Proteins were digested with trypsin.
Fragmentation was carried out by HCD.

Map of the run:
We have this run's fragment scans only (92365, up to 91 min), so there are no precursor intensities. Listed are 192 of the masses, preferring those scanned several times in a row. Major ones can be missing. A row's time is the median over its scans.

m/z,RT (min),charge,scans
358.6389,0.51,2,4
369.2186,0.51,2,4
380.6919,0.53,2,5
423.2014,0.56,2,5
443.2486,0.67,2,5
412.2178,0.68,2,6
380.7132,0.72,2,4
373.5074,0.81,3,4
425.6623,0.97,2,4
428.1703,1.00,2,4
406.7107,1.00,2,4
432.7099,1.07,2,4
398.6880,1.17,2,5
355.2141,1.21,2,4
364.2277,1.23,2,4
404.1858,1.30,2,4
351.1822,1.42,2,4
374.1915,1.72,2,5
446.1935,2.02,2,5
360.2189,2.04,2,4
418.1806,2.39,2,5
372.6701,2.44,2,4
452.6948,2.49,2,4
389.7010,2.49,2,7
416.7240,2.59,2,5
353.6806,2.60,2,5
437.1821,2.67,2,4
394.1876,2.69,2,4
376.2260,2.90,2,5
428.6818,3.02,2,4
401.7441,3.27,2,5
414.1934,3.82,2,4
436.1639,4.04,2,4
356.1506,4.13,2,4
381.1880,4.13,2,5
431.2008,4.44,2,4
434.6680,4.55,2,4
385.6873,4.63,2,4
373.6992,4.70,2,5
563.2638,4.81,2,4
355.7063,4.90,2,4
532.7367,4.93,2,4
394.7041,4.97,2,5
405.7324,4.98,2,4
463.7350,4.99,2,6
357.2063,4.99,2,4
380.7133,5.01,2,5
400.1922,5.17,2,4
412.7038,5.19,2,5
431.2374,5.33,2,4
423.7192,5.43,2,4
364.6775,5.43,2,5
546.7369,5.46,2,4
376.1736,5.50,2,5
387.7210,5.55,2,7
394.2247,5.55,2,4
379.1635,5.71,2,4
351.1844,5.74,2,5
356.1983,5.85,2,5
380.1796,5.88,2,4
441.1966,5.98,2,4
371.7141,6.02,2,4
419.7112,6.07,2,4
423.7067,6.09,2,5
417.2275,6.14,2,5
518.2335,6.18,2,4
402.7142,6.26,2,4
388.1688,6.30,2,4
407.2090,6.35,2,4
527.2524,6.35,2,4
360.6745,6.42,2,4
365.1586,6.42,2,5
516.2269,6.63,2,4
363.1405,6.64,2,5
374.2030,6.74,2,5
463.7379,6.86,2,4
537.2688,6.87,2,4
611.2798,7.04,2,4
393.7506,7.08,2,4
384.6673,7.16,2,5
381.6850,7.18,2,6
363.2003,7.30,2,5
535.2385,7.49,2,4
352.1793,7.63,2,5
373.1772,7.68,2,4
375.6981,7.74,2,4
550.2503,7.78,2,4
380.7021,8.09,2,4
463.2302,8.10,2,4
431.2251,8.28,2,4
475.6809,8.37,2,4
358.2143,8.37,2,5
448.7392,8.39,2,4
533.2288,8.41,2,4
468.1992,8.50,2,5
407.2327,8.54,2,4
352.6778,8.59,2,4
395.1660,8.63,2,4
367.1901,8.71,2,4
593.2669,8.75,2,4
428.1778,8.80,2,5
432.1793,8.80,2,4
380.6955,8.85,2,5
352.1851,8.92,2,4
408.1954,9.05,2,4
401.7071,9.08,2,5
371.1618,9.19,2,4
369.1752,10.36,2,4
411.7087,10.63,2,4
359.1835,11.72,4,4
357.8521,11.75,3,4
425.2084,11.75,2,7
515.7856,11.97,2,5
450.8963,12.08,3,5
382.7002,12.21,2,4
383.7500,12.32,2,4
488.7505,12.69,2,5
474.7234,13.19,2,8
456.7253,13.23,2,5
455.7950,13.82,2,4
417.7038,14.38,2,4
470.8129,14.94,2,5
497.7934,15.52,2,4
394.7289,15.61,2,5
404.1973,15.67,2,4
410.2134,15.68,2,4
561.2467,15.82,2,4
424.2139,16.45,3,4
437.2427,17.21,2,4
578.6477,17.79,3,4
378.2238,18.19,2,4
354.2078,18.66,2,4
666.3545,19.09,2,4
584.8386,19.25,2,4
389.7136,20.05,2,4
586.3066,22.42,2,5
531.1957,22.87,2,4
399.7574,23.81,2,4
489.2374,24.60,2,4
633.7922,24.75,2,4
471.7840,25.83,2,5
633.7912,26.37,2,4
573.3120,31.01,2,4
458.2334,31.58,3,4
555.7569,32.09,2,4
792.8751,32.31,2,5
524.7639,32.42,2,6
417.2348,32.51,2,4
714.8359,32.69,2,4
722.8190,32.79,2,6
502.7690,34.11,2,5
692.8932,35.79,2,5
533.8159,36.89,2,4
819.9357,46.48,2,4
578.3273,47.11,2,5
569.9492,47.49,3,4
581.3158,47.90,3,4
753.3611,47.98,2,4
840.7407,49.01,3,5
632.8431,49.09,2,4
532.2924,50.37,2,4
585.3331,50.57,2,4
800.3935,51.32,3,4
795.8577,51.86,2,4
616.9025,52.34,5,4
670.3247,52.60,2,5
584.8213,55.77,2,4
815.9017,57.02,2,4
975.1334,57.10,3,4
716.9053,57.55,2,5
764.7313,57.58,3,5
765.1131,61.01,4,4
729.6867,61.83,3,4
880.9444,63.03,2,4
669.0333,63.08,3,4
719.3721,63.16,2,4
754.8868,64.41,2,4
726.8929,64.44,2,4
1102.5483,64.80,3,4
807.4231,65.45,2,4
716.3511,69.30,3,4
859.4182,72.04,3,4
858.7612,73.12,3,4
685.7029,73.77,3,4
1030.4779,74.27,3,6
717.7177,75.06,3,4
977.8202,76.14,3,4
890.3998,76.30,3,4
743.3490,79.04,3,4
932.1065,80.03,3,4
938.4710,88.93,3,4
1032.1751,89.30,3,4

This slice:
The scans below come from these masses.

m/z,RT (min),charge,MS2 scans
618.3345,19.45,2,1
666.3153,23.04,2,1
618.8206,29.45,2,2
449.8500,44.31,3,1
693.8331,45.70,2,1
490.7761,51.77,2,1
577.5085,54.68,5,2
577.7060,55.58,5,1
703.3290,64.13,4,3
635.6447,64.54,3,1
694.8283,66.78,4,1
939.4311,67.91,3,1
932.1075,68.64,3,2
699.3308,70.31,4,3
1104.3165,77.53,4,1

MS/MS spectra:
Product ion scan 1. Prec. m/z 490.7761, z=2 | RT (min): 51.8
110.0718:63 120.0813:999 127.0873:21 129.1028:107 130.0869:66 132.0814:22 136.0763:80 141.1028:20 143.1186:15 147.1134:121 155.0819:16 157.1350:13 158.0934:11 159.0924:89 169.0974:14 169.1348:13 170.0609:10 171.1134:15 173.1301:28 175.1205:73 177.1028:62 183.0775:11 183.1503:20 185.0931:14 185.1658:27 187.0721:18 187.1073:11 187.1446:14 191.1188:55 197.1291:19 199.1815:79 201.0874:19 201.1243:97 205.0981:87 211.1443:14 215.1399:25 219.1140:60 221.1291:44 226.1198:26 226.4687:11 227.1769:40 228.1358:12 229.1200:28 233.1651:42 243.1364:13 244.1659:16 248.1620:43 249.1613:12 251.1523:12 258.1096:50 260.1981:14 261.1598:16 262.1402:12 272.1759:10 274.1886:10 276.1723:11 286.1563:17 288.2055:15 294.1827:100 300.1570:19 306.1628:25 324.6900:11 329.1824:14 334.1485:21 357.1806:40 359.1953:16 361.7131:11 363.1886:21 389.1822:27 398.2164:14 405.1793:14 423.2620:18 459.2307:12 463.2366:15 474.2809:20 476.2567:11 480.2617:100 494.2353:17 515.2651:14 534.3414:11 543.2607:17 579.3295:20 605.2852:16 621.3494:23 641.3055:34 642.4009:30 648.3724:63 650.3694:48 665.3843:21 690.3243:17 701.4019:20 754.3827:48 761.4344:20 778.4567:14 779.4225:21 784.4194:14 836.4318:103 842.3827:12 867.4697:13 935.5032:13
Peptide: ILIFMDTK [99%]
Peak annotations: y1 (147.1134), y2 (248.1620), y3 (363.1886), y4 (494.2353), y5 (641.3055), y6 (754.3827), y7 (867.4697), b2 (227.1769), y1-H2O (129.1028), y1-NH3 (130.0869), a2 (199.1815), immonium F (120.0813)

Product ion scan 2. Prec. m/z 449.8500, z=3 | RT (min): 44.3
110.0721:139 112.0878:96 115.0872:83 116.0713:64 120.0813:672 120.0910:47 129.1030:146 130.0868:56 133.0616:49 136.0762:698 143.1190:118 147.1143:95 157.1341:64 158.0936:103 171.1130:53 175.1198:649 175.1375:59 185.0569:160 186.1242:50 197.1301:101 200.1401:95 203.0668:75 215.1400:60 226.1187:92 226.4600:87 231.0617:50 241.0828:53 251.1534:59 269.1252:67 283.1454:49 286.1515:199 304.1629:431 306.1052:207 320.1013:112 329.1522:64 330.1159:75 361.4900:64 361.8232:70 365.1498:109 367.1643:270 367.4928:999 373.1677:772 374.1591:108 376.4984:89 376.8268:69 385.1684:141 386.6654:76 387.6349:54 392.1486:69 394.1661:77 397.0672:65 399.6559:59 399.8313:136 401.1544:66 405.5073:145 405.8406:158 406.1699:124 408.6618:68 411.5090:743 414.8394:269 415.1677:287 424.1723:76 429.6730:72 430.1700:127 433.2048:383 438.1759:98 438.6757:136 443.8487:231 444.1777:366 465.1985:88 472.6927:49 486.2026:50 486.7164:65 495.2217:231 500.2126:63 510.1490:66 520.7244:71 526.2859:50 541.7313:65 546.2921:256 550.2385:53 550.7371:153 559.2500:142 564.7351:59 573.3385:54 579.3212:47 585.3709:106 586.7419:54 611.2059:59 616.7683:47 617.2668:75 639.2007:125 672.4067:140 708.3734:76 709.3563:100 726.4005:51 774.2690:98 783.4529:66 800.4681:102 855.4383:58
Peptide: DDQLEYLEER + a calcium ion in place of two protons (+37.947 Da) (site open) [90%]
Peak annotations: y1 (175.1198), y2 (304.1629), y3 (433.2048), y4 (546.2921), y5 (709.3563), y6 2+ (438.6757), y7 2+ (495.2217), y8 2+ (559.2500), y8 3+ (373.1677), y9 2+ (616.7683), y9 3+ (411.5090), b2 (231.0617), b5 (639.2007), y1-NH3 (158.0936), y2-H2O (286.1515), y6-H2O 2+ (429.6730), y6-NH3 2+ (430.1700), y8-H2O 2+ (550.2385), y8-NH3 2+ (550.7371), a2 (203.0668), a5 (611.2059), precursor-H2O 3+ (443.8487), precursor-NH3 3+ (444.1777), immonium R-NH3 (112.0878), immonium Y (136.0762)

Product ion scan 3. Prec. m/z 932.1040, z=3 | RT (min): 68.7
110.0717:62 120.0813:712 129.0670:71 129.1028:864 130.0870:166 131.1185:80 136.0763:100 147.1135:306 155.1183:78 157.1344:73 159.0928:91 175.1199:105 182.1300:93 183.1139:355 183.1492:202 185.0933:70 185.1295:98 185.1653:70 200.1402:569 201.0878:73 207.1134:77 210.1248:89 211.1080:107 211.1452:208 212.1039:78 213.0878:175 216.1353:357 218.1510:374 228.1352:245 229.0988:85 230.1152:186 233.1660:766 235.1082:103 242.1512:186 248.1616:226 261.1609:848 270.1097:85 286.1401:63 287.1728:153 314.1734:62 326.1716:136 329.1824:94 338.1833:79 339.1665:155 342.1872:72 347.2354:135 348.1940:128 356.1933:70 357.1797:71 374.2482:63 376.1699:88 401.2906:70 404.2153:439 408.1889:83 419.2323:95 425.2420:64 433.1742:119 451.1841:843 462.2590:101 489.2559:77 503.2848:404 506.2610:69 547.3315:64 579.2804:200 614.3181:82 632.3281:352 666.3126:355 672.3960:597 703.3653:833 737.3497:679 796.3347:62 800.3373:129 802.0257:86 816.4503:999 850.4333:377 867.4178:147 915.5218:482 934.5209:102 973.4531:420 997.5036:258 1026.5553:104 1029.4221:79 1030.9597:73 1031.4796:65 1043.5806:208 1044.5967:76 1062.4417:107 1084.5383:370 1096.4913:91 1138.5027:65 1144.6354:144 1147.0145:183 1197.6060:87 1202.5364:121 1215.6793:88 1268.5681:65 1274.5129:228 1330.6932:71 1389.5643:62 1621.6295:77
Peptide: LFIQTMDPDHEDRFDFDPLDVTK [95%]
Peak annotations: y1 (147.1135), y2 (248.1616), y4 (462.2590), y6 (672.3960), y14 2+ (867.4178), y16 2+ (973.4531), y17 2+ (1030.9597), y18 2+ (1096.4913), y19 2+ (1147.0145), b2 (261.1609), b3 (374.2482), y1-H2O (129.1028), y1-NH3 (130.0870), y19-NH3 2+ (1138.5027), y20-NH3 2+ (1202.5364), a2 (233.1660), int DPL (326.1716), int PLDV (425.2420), immonium H (110.0717), immonium F (120.0813)

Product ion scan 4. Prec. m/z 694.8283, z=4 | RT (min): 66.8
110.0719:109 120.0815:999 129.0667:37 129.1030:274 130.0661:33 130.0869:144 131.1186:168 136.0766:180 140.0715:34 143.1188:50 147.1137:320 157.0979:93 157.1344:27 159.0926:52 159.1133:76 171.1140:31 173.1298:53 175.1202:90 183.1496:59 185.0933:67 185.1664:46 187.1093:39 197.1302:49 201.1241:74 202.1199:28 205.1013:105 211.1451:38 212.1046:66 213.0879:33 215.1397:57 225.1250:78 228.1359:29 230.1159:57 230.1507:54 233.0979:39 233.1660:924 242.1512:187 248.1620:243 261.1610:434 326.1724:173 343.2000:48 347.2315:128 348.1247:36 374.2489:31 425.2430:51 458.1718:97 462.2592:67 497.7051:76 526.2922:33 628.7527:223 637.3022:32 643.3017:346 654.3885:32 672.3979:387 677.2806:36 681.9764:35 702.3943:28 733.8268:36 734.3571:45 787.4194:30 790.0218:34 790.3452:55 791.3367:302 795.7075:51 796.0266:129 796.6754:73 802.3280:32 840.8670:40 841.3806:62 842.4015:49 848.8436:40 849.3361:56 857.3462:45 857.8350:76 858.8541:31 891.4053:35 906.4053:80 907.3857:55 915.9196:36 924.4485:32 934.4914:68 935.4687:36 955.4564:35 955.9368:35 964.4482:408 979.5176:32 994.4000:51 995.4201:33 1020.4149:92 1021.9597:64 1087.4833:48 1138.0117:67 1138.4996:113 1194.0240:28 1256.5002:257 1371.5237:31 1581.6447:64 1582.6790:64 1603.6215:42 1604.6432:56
Peptide: LFIQTMDPD[Dehydrated]HEDRFDFDPLDVTK [35%]; LFIQTMDPDHE[Dehydrated]DRFDFDPLDVTK [20%]; IFIQTMDPD[Dehydrated]HEDRFDFDPLDVTK [10%]; LFIQTMDPDHED[Dehydrated]RFDFDPLDVTK [10%]
Peak annotations under the best match: y1 (147.1137), y2 (248.1620), y3 (347.2315), y4 (462.2592), y6 (672.3979), y7 (787.4194), y8 (934.4914), y12 2+ (734.3571), y15 2+ (915.9196), y16 2+ (964.4482), y16 3+ (643.3017), y17 2+ (1021.9597), y18 2+ (1087.4833), y19 2+ (1138.0117), b2 (261.1610), b3 (374.2489), y1-H2O (129.1030), y1-NH3 (130.0869), y2-H2O (230.1507), y6-H2O (654.3885), y16-H2O 2+ (955.4564), y16-NH3 2+ (955.9368), a2 (233.1660), int VT-CO (173.1298), int PL-CO (183.1496), int DP-CO (185.0933), int VT (201.1241), int QT-CO (202.1199), int TM-CO (205.1013), int PL (211.1451), int QT-H2O (212.1046), int DP (213.0879), int QT (230.1159), int TM (233.0979), int IQ (242.1512), int DPL (326.1724), int IQT (343.2000), int TMD (348.1247), int PLDV (425.2430), int PLDVT (526.2922), immonium H (110.0719), immonium F (120.0815)

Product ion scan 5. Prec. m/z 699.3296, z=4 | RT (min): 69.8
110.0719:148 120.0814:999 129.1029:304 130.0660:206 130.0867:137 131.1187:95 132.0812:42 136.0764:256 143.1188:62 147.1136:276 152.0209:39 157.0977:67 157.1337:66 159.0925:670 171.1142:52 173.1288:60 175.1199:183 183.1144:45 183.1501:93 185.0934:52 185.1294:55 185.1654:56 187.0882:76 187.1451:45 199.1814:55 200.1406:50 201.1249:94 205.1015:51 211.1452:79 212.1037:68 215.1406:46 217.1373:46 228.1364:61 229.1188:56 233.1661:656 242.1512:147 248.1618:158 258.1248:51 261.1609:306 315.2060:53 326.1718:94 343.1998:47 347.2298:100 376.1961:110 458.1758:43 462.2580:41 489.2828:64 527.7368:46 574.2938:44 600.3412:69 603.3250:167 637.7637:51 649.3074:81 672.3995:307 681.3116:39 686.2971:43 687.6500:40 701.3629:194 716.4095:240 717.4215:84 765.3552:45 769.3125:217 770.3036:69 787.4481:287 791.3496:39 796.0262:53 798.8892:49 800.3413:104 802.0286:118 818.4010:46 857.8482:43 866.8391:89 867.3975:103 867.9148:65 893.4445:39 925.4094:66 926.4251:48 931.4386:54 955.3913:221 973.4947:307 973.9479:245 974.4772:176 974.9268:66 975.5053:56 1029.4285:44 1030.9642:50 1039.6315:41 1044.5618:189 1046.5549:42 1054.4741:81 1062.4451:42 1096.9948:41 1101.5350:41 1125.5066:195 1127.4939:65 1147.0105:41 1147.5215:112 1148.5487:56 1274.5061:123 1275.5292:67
Same neutral mass as scan 3, at another charge. Recurring here: scan 3's b2, y1, y2, y4, y6, y17 2+ and y19 2+.
Peptide: LFIQTMDPDHEDRFDFDPLDVTK [95%]
Peak annotations: y1 (147.1136), y2 (248.1618), y3 (347.2298), y4 (462.2580), y6 (672.3995), y13 2+ (798.8892), y16 3+ (649.3074), y17 2+ (1030.9642), y17 3+ (687.6500), y19 2+ (1147.0105), b2 (261.1609), y1-H2O (129.1029), y1-NH3 (130.0867), b13-NH3 2+ (791.3496), a2 (233.1661), int DPL (326.1718), int IQT (343.1998), immonium H (110.0719), immonium F (120.0814)

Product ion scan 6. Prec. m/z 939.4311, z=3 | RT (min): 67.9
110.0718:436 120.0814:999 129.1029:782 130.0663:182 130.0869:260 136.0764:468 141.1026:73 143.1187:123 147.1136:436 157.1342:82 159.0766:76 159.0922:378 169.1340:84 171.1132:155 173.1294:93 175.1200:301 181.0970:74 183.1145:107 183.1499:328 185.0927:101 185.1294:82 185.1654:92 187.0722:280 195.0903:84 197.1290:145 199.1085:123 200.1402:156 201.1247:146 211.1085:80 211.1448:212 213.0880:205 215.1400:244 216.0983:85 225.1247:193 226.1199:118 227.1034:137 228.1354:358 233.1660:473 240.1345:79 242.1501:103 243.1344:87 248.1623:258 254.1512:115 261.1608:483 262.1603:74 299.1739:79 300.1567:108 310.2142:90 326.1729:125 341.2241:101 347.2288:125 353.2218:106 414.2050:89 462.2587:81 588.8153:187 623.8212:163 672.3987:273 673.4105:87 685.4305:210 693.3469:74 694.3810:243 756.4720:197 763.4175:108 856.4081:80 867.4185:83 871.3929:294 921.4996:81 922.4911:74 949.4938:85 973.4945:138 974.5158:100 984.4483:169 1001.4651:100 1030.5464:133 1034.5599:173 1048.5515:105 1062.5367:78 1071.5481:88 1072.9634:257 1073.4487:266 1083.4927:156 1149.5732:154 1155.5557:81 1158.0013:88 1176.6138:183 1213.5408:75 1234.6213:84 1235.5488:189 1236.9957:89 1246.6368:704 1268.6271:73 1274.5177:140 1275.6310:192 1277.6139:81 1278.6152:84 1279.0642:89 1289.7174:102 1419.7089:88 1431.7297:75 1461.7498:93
Peptide: LFIQTMDPDHEDRFDFDPLDVTK and a sodium ion in place of a proton (+21.982 Da), position not fixed by the fragments [30%]; IFIQTMDPDHEDRFDFDPLDVTK with a sodium ion in place of a proton (+21.982 Da) (unlocalised) [10%]
Mass alone cannot separate the I and L versions.
Peak annotations under the best match: y1 (147.1136), y2 (248.1623), y3 (347.2288), y4 (462.2587), y6 (672.3987), y14 2+ (867.4185), y16 2+ (984.4483), y19 2+ (1158.0013), b2 (261.1608), b9 (1083.4927), b17 2+ (1072.9634), b20 2+ (1235.5488), y1-H2O (129.1029), y1-NH3 (130.0869), y20-NH3 2+ (1213.5408), a2 (233.1660), int DPL (326.1729), immonium H (110.0718), immonium F (120.0814)

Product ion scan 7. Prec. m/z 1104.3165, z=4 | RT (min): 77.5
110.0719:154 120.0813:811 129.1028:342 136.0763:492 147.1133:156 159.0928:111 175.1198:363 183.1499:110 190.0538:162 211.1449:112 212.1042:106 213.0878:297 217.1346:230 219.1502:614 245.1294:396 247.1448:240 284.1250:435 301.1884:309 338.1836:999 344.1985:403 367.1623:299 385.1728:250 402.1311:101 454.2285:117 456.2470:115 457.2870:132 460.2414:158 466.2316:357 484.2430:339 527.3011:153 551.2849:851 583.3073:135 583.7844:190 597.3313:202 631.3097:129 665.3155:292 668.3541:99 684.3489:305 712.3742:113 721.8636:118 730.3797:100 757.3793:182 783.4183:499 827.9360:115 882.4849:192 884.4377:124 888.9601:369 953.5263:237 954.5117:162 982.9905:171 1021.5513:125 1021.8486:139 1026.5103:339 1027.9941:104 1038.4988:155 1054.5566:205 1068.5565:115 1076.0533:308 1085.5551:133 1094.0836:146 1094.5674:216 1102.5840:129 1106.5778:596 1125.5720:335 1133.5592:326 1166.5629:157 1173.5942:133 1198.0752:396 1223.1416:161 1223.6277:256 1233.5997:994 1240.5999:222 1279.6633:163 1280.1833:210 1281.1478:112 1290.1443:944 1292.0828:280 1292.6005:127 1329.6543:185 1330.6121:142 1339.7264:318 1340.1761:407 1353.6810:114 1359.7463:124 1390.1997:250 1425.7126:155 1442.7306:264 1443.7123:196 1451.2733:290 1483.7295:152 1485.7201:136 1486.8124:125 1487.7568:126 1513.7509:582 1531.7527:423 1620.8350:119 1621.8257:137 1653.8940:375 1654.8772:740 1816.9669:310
Peptide: LRQEPNANDQYLAPFVIVDDNGKPVGPILDGDAVVTFNFR [99%]
Peak annotations: y1 (175.1198), y4 (583.3073), y5 (684.3489), y6 (783.4183), y7 (882.4849), y8 (953.5263), y9 (1068.5565), y10 (1125.5720), y11 (1240.5999), y12 (1353.6810), y15 (1620.8350), y17 (1816.9669), y22 2+ (1173.5942), y23 2+ (1223.1416), y24 2+ (1279.6633), y27 2+ (1451.2733), y39 4+ (1076.0533), b4 (527.3011), b9 (1038.4988), b10 (1166.5629), b10 2+ (583.7844), b11 2+ (665.3155), b12 (1442.7306), b12 2+ (721.8636), b13 (1513.7509), b13 2+ (757.3793), b21-H2O 2+ (1198.0752), int PFV (344.1985), immonium F (120.0813), immonium Y (136.0763), y15 M+1 (1621.8257)

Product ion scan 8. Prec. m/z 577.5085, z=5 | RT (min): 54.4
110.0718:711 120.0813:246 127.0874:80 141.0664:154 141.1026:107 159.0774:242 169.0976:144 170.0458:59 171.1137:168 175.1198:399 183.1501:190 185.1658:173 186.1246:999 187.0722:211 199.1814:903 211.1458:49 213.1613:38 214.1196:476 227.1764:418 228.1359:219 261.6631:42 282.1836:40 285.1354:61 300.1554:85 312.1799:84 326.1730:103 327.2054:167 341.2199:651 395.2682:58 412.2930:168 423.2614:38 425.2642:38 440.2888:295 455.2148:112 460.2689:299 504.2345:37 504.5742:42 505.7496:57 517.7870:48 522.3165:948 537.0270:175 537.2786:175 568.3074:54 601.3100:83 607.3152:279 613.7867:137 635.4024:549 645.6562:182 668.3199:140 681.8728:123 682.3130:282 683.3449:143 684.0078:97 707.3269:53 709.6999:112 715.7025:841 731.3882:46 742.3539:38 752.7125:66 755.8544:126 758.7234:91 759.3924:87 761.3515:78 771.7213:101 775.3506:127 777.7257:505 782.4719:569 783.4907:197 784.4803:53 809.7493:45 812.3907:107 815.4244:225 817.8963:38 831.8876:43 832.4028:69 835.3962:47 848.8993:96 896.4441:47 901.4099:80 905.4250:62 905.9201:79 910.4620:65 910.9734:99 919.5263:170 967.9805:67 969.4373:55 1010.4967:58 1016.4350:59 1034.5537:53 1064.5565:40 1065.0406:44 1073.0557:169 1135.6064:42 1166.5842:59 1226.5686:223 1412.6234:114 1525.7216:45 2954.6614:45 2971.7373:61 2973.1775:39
Peptide: IINVIGEPIDERGDINTDHFLPIHR [99%]
Peak annotations: y1 (175.1198), y2 (312.1799), y3 (425.2642), y4 (522.3165), y4 2+ (261.6631), y5 (635.4024), y6 (782.4719), y7 (919.5263), y7 2+ (460.2689), y8 (1034.5537), y8 2+ (517.7870), y9 (1135.6064), y9 2+ (568.3074), y11 2+ (681.8728), y15 2+ (910.4620), y15 3+ (607.3152), y16 2+ (967.9805), y16 3+ (645.6562), y17 3+ (683.3449), y18 2+ (1073.0557), y18 3+ (715.7025), y19 3+ (758.7234), y20 3+ (777.7257), y21 3+ (815.4244), b2 (227.1764), b3 (341.2199), b4 (440.2888), b4-NH3 (423.2614), a2 (199.1814), a4 (412.2930), int GE-CO (159.0774), int IG (171.1137), int PI-CO (183.1501), int VI-CO (185.1658), int NV-CO (186.1246), int GE (187.0722), int PI (211.1458), int VI (213.1613), int NV (214.1196), int IN (228.1359), int HF (285.1354), int IGE (300.1554), int PID (326.1730), int INV (327.2054), int EPID (455.2148), immonium H (110.0718), immonium F (120.0813)

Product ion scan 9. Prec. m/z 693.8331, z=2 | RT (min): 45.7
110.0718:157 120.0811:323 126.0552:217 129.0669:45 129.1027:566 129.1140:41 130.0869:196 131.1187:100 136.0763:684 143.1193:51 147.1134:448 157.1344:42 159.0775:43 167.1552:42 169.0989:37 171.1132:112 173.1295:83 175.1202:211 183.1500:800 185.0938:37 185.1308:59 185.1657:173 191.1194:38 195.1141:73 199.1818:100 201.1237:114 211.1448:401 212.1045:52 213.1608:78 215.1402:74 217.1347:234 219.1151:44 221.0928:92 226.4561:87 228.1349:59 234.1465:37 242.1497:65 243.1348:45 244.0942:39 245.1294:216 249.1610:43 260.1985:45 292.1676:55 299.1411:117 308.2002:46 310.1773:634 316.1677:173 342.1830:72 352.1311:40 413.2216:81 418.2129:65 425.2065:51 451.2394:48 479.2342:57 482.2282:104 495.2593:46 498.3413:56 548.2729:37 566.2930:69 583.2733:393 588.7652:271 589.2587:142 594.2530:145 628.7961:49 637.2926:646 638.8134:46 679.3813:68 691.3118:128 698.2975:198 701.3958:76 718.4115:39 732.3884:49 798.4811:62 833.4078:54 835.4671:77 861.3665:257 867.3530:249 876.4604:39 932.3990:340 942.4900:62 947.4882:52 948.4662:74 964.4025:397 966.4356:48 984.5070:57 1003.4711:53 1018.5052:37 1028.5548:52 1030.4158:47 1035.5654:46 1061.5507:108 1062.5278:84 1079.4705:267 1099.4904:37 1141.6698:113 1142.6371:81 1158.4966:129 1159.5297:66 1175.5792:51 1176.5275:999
Peptide: LPPFAYDTGDYK [75%]
Peak annotations: y1 (147.1134), y2 (310.1773), y3 (425.2065), y4 (482.2282), y5 (583.2733), y6 (698.2975), y7 (861.3665), y8 (932.3990), y9 (1079.4705), y10 (1176.5275), y10 2+ (588.7652), y11 2+ (637.2926), b2 (211.1448), b3 (308.2002), y1-H2O (129.1027), y1-NH3 (130.0869), y2-H2O (292.1676), a2 (183.1500), int TG (159.0775), int FA-CO (191.1194), int PP (195.1141), int PF-CO (217.1347), int FA (219.1151), int PF (245.1294), int PFA (316.1677), int PPF (342.1830), int PPFA (413.2216), int PFAY (479.2342), int PPFAYD (691.3118), immonium F (120.0811), immonium Y (136.0763)

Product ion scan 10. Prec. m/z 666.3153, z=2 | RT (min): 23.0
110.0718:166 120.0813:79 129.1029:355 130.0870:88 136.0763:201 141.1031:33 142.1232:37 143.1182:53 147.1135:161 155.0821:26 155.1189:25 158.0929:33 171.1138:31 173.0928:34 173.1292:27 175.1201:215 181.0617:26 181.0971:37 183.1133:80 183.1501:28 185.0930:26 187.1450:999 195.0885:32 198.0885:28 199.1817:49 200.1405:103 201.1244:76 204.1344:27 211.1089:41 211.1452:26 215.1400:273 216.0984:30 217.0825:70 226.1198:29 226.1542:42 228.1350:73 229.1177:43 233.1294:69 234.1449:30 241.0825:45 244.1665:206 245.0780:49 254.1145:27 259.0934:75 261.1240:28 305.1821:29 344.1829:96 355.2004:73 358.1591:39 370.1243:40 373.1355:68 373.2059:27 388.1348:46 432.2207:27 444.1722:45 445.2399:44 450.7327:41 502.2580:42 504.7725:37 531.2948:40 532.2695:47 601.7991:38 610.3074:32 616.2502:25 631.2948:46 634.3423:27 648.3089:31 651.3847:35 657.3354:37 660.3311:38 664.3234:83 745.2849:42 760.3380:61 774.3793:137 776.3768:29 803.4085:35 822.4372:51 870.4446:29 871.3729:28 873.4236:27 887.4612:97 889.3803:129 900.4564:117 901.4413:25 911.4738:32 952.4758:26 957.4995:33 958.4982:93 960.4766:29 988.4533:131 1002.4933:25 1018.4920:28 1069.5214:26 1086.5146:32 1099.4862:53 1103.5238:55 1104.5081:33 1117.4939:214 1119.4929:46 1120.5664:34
Peptide: TIEVEEEEEPK [99%]
Peak annotations: y1 (147.1135), y2 (244.1665), y3 (373.2059), y4 (502.2580), y5 (631.2948), y6 (760.3380), y7 (889.3803), y8 (988.4533), y9 (1117.4939), b2 (215.1400), b3 (344.1829), y1-H2O (129.1029), y1-NH3 (130.0870), y2-H2O (226.1542), y3-H2O (355.2004), y7-H2O (871.3729), y9-H2O (1099.4862), a2 (187.1450), int EVE (358.1591), int EEE-H2O (370.1243), int EEE (388.1348)

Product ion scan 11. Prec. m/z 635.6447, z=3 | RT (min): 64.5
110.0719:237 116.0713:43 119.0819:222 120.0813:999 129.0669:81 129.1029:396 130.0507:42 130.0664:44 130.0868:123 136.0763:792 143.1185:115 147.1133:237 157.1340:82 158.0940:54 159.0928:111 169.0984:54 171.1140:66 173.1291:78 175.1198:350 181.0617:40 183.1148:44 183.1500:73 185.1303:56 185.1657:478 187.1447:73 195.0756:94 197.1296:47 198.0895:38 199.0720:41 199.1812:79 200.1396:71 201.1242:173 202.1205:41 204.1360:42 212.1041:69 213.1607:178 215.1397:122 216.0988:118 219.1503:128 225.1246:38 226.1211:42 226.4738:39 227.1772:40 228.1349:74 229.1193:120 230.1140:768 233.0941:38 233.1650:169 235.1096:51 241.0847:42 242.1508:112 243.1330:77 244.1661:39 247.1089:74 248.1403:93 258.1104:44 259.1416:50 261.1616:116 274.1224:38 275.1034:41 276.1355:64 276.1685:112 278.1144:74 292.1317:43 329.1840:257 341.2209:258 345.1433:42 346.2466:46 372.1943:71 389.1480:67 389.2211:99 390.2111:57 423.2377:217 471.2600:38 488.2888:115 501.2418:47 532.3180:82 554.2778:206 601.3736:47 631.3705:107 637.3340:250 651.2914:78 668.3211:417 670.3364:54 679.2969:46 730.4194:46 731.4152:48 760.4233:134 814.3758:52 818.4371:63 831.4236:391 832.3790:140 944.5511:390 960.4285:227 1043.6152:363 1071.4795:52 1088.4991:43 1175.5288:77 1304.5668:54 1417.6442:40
Peptide: VIQFLESQEYNMFTR [99%]
Peak annotations: y1 (175.1198), y2 (276.1685), y3 (423.2377), y4 (554.2778), y5 (668.3211), y7 (960.4285), y8 (1088.4991), y9 (1175.5288), y10 (1304.5668), y11 (1417.6442), b2 (213.1607), b3 (341.2209), b4 (488.2888), b5 (601.3736), b6 (730.4194), y1-NH3 (158.0940), y2-NH3 (259.1416), y5-NH3 (651.2914), b4-NH3 (471.2600), a2 (185.1657), int ESQ (345.1433), int IQF (389.2211), immonium F (120.0813), immonium Y (136.0763)

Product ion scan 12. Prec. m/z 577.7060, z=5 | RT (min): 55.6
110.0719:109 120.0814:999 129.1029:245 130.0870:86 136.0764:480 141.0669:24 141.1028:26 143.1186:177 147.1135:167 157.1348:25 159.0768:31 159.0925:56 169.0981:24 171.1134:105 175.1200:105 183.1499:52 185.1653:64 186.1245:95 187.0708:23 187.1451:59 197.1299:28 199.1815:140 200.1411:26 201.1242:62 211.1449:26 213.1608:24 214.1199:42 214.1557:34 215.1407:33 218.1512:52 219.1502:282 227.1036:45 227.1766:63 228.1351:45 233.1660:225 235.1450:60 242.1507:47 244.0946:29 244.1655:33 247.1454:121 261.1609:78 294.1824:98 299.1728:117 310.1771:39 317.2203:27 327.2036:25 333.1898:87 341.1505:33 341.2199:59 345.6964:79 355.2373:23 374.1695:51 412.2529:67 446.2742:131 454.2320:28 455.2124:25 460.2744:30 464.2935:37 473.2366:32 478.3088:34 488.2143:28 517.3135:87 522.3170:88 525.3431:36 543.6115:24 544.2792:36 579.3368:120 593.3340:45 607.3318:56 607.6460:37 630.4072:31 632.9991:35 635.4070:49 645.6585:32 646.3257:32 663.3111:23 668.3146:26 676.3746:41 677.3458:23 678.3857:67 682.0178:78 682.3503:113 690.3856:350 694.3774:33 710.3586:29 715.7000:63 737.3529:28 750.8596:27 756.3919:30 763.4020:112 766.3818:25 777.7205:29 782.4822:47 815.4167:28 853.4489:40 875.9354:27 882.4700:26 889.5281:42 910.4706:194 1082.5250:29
Peptide: IINVIGEPIDERGDINTDHFLPIHR isolated at M+1 [50%]; IIN[Deamidated]VIGEPIDERGDINTDHFLPIHR [5%]
Peak annotations under the best match: y1 (175.1200), y4 (522.3170), y5 (635.4070), y6 (782.4822), y7 2+ (460.2744), y15 2+ (910.4706), y16 3+ (645.6585), y18 3+ (715.7000), y20 3+ (777.7205), y21 3+ (815.4167), b2 (227.1766), b3 (341.2199), a2 (199.1815), int INV (327.2036), immonium H (110.0719), immonium F (120.0814)

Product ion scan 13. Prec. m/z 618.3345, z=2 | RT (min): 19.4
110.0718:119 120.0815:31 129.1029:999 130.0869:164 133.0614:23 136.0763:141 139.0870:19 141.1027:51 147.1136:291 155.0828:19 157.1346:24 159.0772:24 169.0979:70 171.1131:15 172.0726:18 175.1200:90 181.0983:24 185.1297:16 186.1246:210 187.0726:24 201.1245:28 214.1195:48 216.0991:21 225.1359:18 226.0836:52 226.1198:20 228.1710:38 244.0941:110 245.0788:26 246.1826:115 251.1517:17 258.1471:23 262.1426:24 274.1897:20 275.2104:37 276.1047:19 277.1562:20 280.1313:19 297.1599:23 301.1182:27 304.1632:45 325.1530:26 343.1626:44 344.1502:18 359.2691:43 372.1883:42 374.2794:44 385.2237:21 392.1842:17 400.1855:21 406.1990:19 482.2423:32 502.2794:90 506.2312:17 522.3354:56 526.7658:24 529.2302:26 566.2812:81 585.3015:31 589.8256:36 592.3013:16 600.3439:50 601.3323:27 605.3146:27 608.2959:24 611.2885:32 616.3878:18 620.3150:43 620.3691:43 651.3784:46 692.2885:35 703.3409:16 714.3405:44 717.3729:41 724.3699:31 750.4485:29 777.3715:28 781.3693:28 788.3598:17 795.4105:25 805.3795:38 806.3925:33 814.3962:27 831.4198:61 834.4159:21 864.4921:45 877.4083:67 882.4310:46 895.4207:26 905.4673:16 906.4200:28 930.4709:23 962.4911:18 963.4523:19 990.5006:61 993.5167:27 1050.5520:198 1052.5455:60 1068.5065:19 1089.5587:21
Peptide: GKGENVEYLVK [99%]
Peak annotations: y1 (147.1136), y2 (246.1826), y3 (359.2691), y4 (522.3354), y5 (651.3784), y6 (750.4485), y7 (864.4921), y8 (993.5167), y9 (1050.5520), y10 2+ (589.8256), b2 (186.1246), b4 (372.1883), b6 (585.3015), b7 (714.3405), b8 (877.4083), b9 (990.5006), b10 (1089.5587), y1-H2O (129.1029), y1-NH3 (130.0869), y2-H2O (228.1710), b2-NH3 (169.0979), b3-H2O (225.1359), b3-NH3 (226.1198), int GEN (301.1182), int ENV-H2O (325.1530), int ENV (343.1626), int VEY (392.1842), int GENV (400.1855), int EYL (406.1990), immonium Y (136.0763)

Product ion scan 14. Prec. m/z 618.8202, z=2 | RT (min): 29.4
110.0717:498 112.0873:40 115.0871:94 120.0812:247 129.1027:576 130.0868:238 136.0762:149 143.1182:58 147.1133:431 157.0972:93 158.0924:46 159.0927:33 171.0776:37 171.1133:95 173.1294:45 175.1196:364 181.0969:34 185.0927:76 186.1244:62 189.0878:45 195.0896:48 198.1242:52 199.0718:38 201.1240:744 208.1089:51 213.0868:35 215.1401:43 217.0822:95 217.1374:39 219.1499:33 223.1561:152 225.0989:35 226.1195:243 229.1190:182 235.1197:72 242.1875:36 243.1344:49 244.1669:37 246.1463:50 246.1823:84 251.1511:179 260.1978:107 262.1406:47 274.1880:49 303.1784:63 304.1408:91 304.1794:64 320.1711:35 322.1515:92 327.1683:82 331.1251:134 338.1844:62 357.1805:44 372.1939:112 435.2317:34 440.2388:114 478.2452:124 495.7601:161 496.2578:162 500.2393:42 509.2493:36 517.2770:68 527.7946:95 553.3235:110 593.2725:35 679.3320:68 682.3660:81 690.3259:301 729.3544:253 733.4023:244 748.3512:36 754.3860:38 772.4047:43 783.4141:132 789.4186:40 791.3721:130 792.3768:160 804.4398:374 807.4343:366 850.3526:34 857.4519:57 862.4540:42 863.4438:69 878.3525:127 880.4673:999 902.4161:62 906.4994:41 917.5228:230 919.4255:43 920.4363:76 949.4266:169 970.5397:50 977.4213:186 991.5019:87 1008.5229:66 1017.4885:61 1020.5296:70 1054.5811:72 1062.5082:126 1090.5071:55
Peptide: DIQPTEIHQR [99%]
Peak annotations: y1 (175.1196), y2 (303.1784), y3 (440.2388), y4 (553.3235), y5 (682.3660), y6 (783.4141), y7 (880.4673), y8 (1008.5229), b2 (229.1190), b3 (357.1805), y1-NH3 (158.0924), y7-H2O (862.4540), y7-NH3 (863.4438), y8-NH3 (991.5019), y8-H2O 2+ (495.7601), y8-NH3 2+ (496.2578), a2 (201.1240), int QPT (327.1683), immonium H (110.0717), immonium R-NH3 (112.0873)

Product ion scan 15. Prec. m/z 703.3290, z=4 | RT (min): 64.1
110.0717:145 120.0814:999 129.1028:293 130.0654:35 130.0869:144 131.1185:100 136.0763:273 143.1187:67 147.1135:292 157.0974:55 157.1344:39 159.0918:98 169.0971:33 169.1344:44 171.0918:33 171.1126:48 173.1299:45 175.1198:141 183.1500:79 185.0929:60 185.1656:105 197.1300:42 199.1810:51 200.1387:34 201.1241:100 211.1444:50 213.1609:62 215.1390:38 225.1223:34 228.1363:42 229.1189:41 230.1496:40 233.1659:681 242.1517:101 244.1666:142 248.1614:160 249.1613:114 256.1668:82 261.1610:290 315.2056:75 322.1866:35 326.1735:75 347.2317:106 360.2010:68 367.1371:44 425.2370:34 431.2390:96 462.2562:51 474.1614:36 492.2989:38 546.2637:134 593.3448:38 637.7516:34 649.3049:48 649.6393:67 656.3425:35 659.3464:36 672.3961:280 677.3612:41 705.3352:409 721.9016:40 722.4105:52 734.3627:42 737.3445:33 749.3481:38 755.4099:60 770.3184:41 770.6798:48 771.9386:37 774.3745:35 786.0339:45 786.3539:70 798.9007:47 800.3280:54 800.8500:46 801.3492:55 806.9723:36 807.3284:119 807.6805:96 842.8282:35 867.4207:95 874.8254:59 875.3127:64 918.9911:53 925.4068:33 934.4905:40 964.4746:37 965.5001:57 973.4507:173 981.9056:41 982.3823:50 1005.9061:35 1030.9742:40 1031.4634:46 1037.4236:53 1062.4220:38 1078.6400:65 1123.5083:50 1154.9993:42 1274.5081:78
Against scan 3, the neutral mass is about 16.00 Da heavier. Recurring here: that scan's b2, y1, y2, y4, y6, y14 2+, y16 2+ and y17 2+. Moved by the same mass, divided by the ion's charge: that scan's y19 2+ to 1154.9993.
Peptide: LFIQTM[Oxidation]DPDHEDRFDFDPLDVTK [95%]
Peak annotations: y1 (147.1135), y2 (248.1614), y3 (347.2317), y4 (462.2562), y6 (672.3961), y8 (934.4905), y12 2+ (734.3627), y14 2+ (867.4207), y16 2+ (973.4507), y16 3+ (649.3049), y17 2+ (1030.9742), y19 2+ (1154.9993), b2 (261.1610), y1-H2O (129.1028), y1-NH3 (130.0869), y2-H2O (230.1496), a2 (233.1659), int DPL (326.1735), immonium H (110.0717), immonium F (120.0814), y16 3+ M+1 (649.6393)

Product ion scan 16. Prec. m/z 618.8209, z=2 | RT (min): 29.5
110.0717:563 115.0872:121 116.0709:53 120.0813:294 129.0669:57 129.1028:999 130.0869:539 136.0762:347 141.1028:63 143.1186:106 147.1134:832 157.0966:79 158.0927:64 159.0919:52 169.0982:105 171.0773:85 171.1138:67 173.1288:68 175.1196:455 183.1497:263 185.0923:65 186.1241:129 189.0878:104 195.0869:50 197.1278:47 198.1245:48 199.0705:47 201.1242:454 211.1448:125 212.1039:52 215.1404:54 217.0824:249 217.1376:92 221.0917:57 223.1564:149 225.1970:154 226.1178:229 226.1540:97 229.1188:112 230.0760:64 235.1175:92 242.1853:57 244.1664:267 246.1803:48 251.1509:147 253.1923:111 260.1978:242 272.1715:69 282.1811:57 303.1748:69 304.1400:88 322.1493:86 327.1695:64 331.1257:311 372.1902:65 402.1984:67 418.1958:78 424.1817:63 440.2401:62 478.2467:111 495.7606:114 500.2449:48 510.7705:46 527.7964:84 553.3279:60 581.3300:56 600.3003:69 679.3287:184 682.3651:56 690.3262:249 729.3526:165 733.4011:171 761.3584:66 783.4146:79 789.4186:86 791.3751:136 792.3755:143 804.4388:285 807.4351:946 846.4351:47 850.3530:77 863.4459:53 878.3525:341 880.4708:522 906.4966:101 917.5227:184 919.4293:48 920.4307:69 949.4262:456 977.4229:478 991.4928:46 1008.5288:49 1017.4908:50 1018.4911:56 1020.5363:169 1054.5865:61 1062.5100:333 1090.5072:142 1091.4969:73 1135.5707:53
Same precursor as scan 14 and at about the same time. Recurring here: scan 14's y1, y2, y3, y4, y5, y6, y7 and y8.
Peptide: DIQPTEIHQR [99%]
Peak annotations: y1 (175.1196), y2 (303.1748), y3 (440.2401), y4 (553.3279), y5 (682.3651), y6 (783.4146), y7 (880.4708), y8 (1008.5288), b2 (229.1188), b9 (1062.5100), y1-NH3 (158.0927), y7-NH3 (863.4459), y8-NH3 (991.4928), y8-H2O 2+ (495.7606), a2 (201.1242), immonium H (110.0717)

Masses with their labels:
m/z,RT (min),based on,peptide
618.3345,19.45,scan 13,GKGENVEYLVK
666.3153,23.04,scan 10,TIEVEEEEEPK
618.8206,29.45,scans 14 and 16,DIQPTEIHQR
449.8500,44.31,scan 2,"DDQLEYLEER, carrying a calcium ion in place of two protons (+37.947 Da) at an undetermined site"
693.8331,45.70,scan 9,LPPFAYDTGDYK (uncertain)
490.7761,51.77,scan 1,ILIFMDTK
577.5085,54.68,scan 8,IINVIGEPIDERGDINTDHFLPIHR
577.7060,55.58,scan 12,IINVIGEPIDERGDINTDHFLPIHR isolated at M+1 (uncertain)
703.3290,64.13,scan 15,LFIQTM[Oxidation]DPDHEDRFDFDPLDVTK
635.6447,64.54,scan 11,VIQFLESQEYNMFTR
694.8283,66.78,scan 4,LFIQTMDPD[Dehydrated]HEDRFDFDPLDVTK (only a guess)
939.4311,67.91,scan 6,"LFIQTMDPDHEDRFDFDPLDVTK and a sodium ion in place of a proton (+21.982 Da), position not fixed by the fragments (only a guess)"
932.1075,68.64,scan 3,LFIQTMDPDHEDRFDFDPLDVTK
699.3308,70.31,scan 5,LFIQTMDPDHEDRFDFDPLDVTK
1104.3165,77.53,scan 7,LRQEPNANDQYLAPFVIVDDNGKPVGPILDGDAVVTFNFR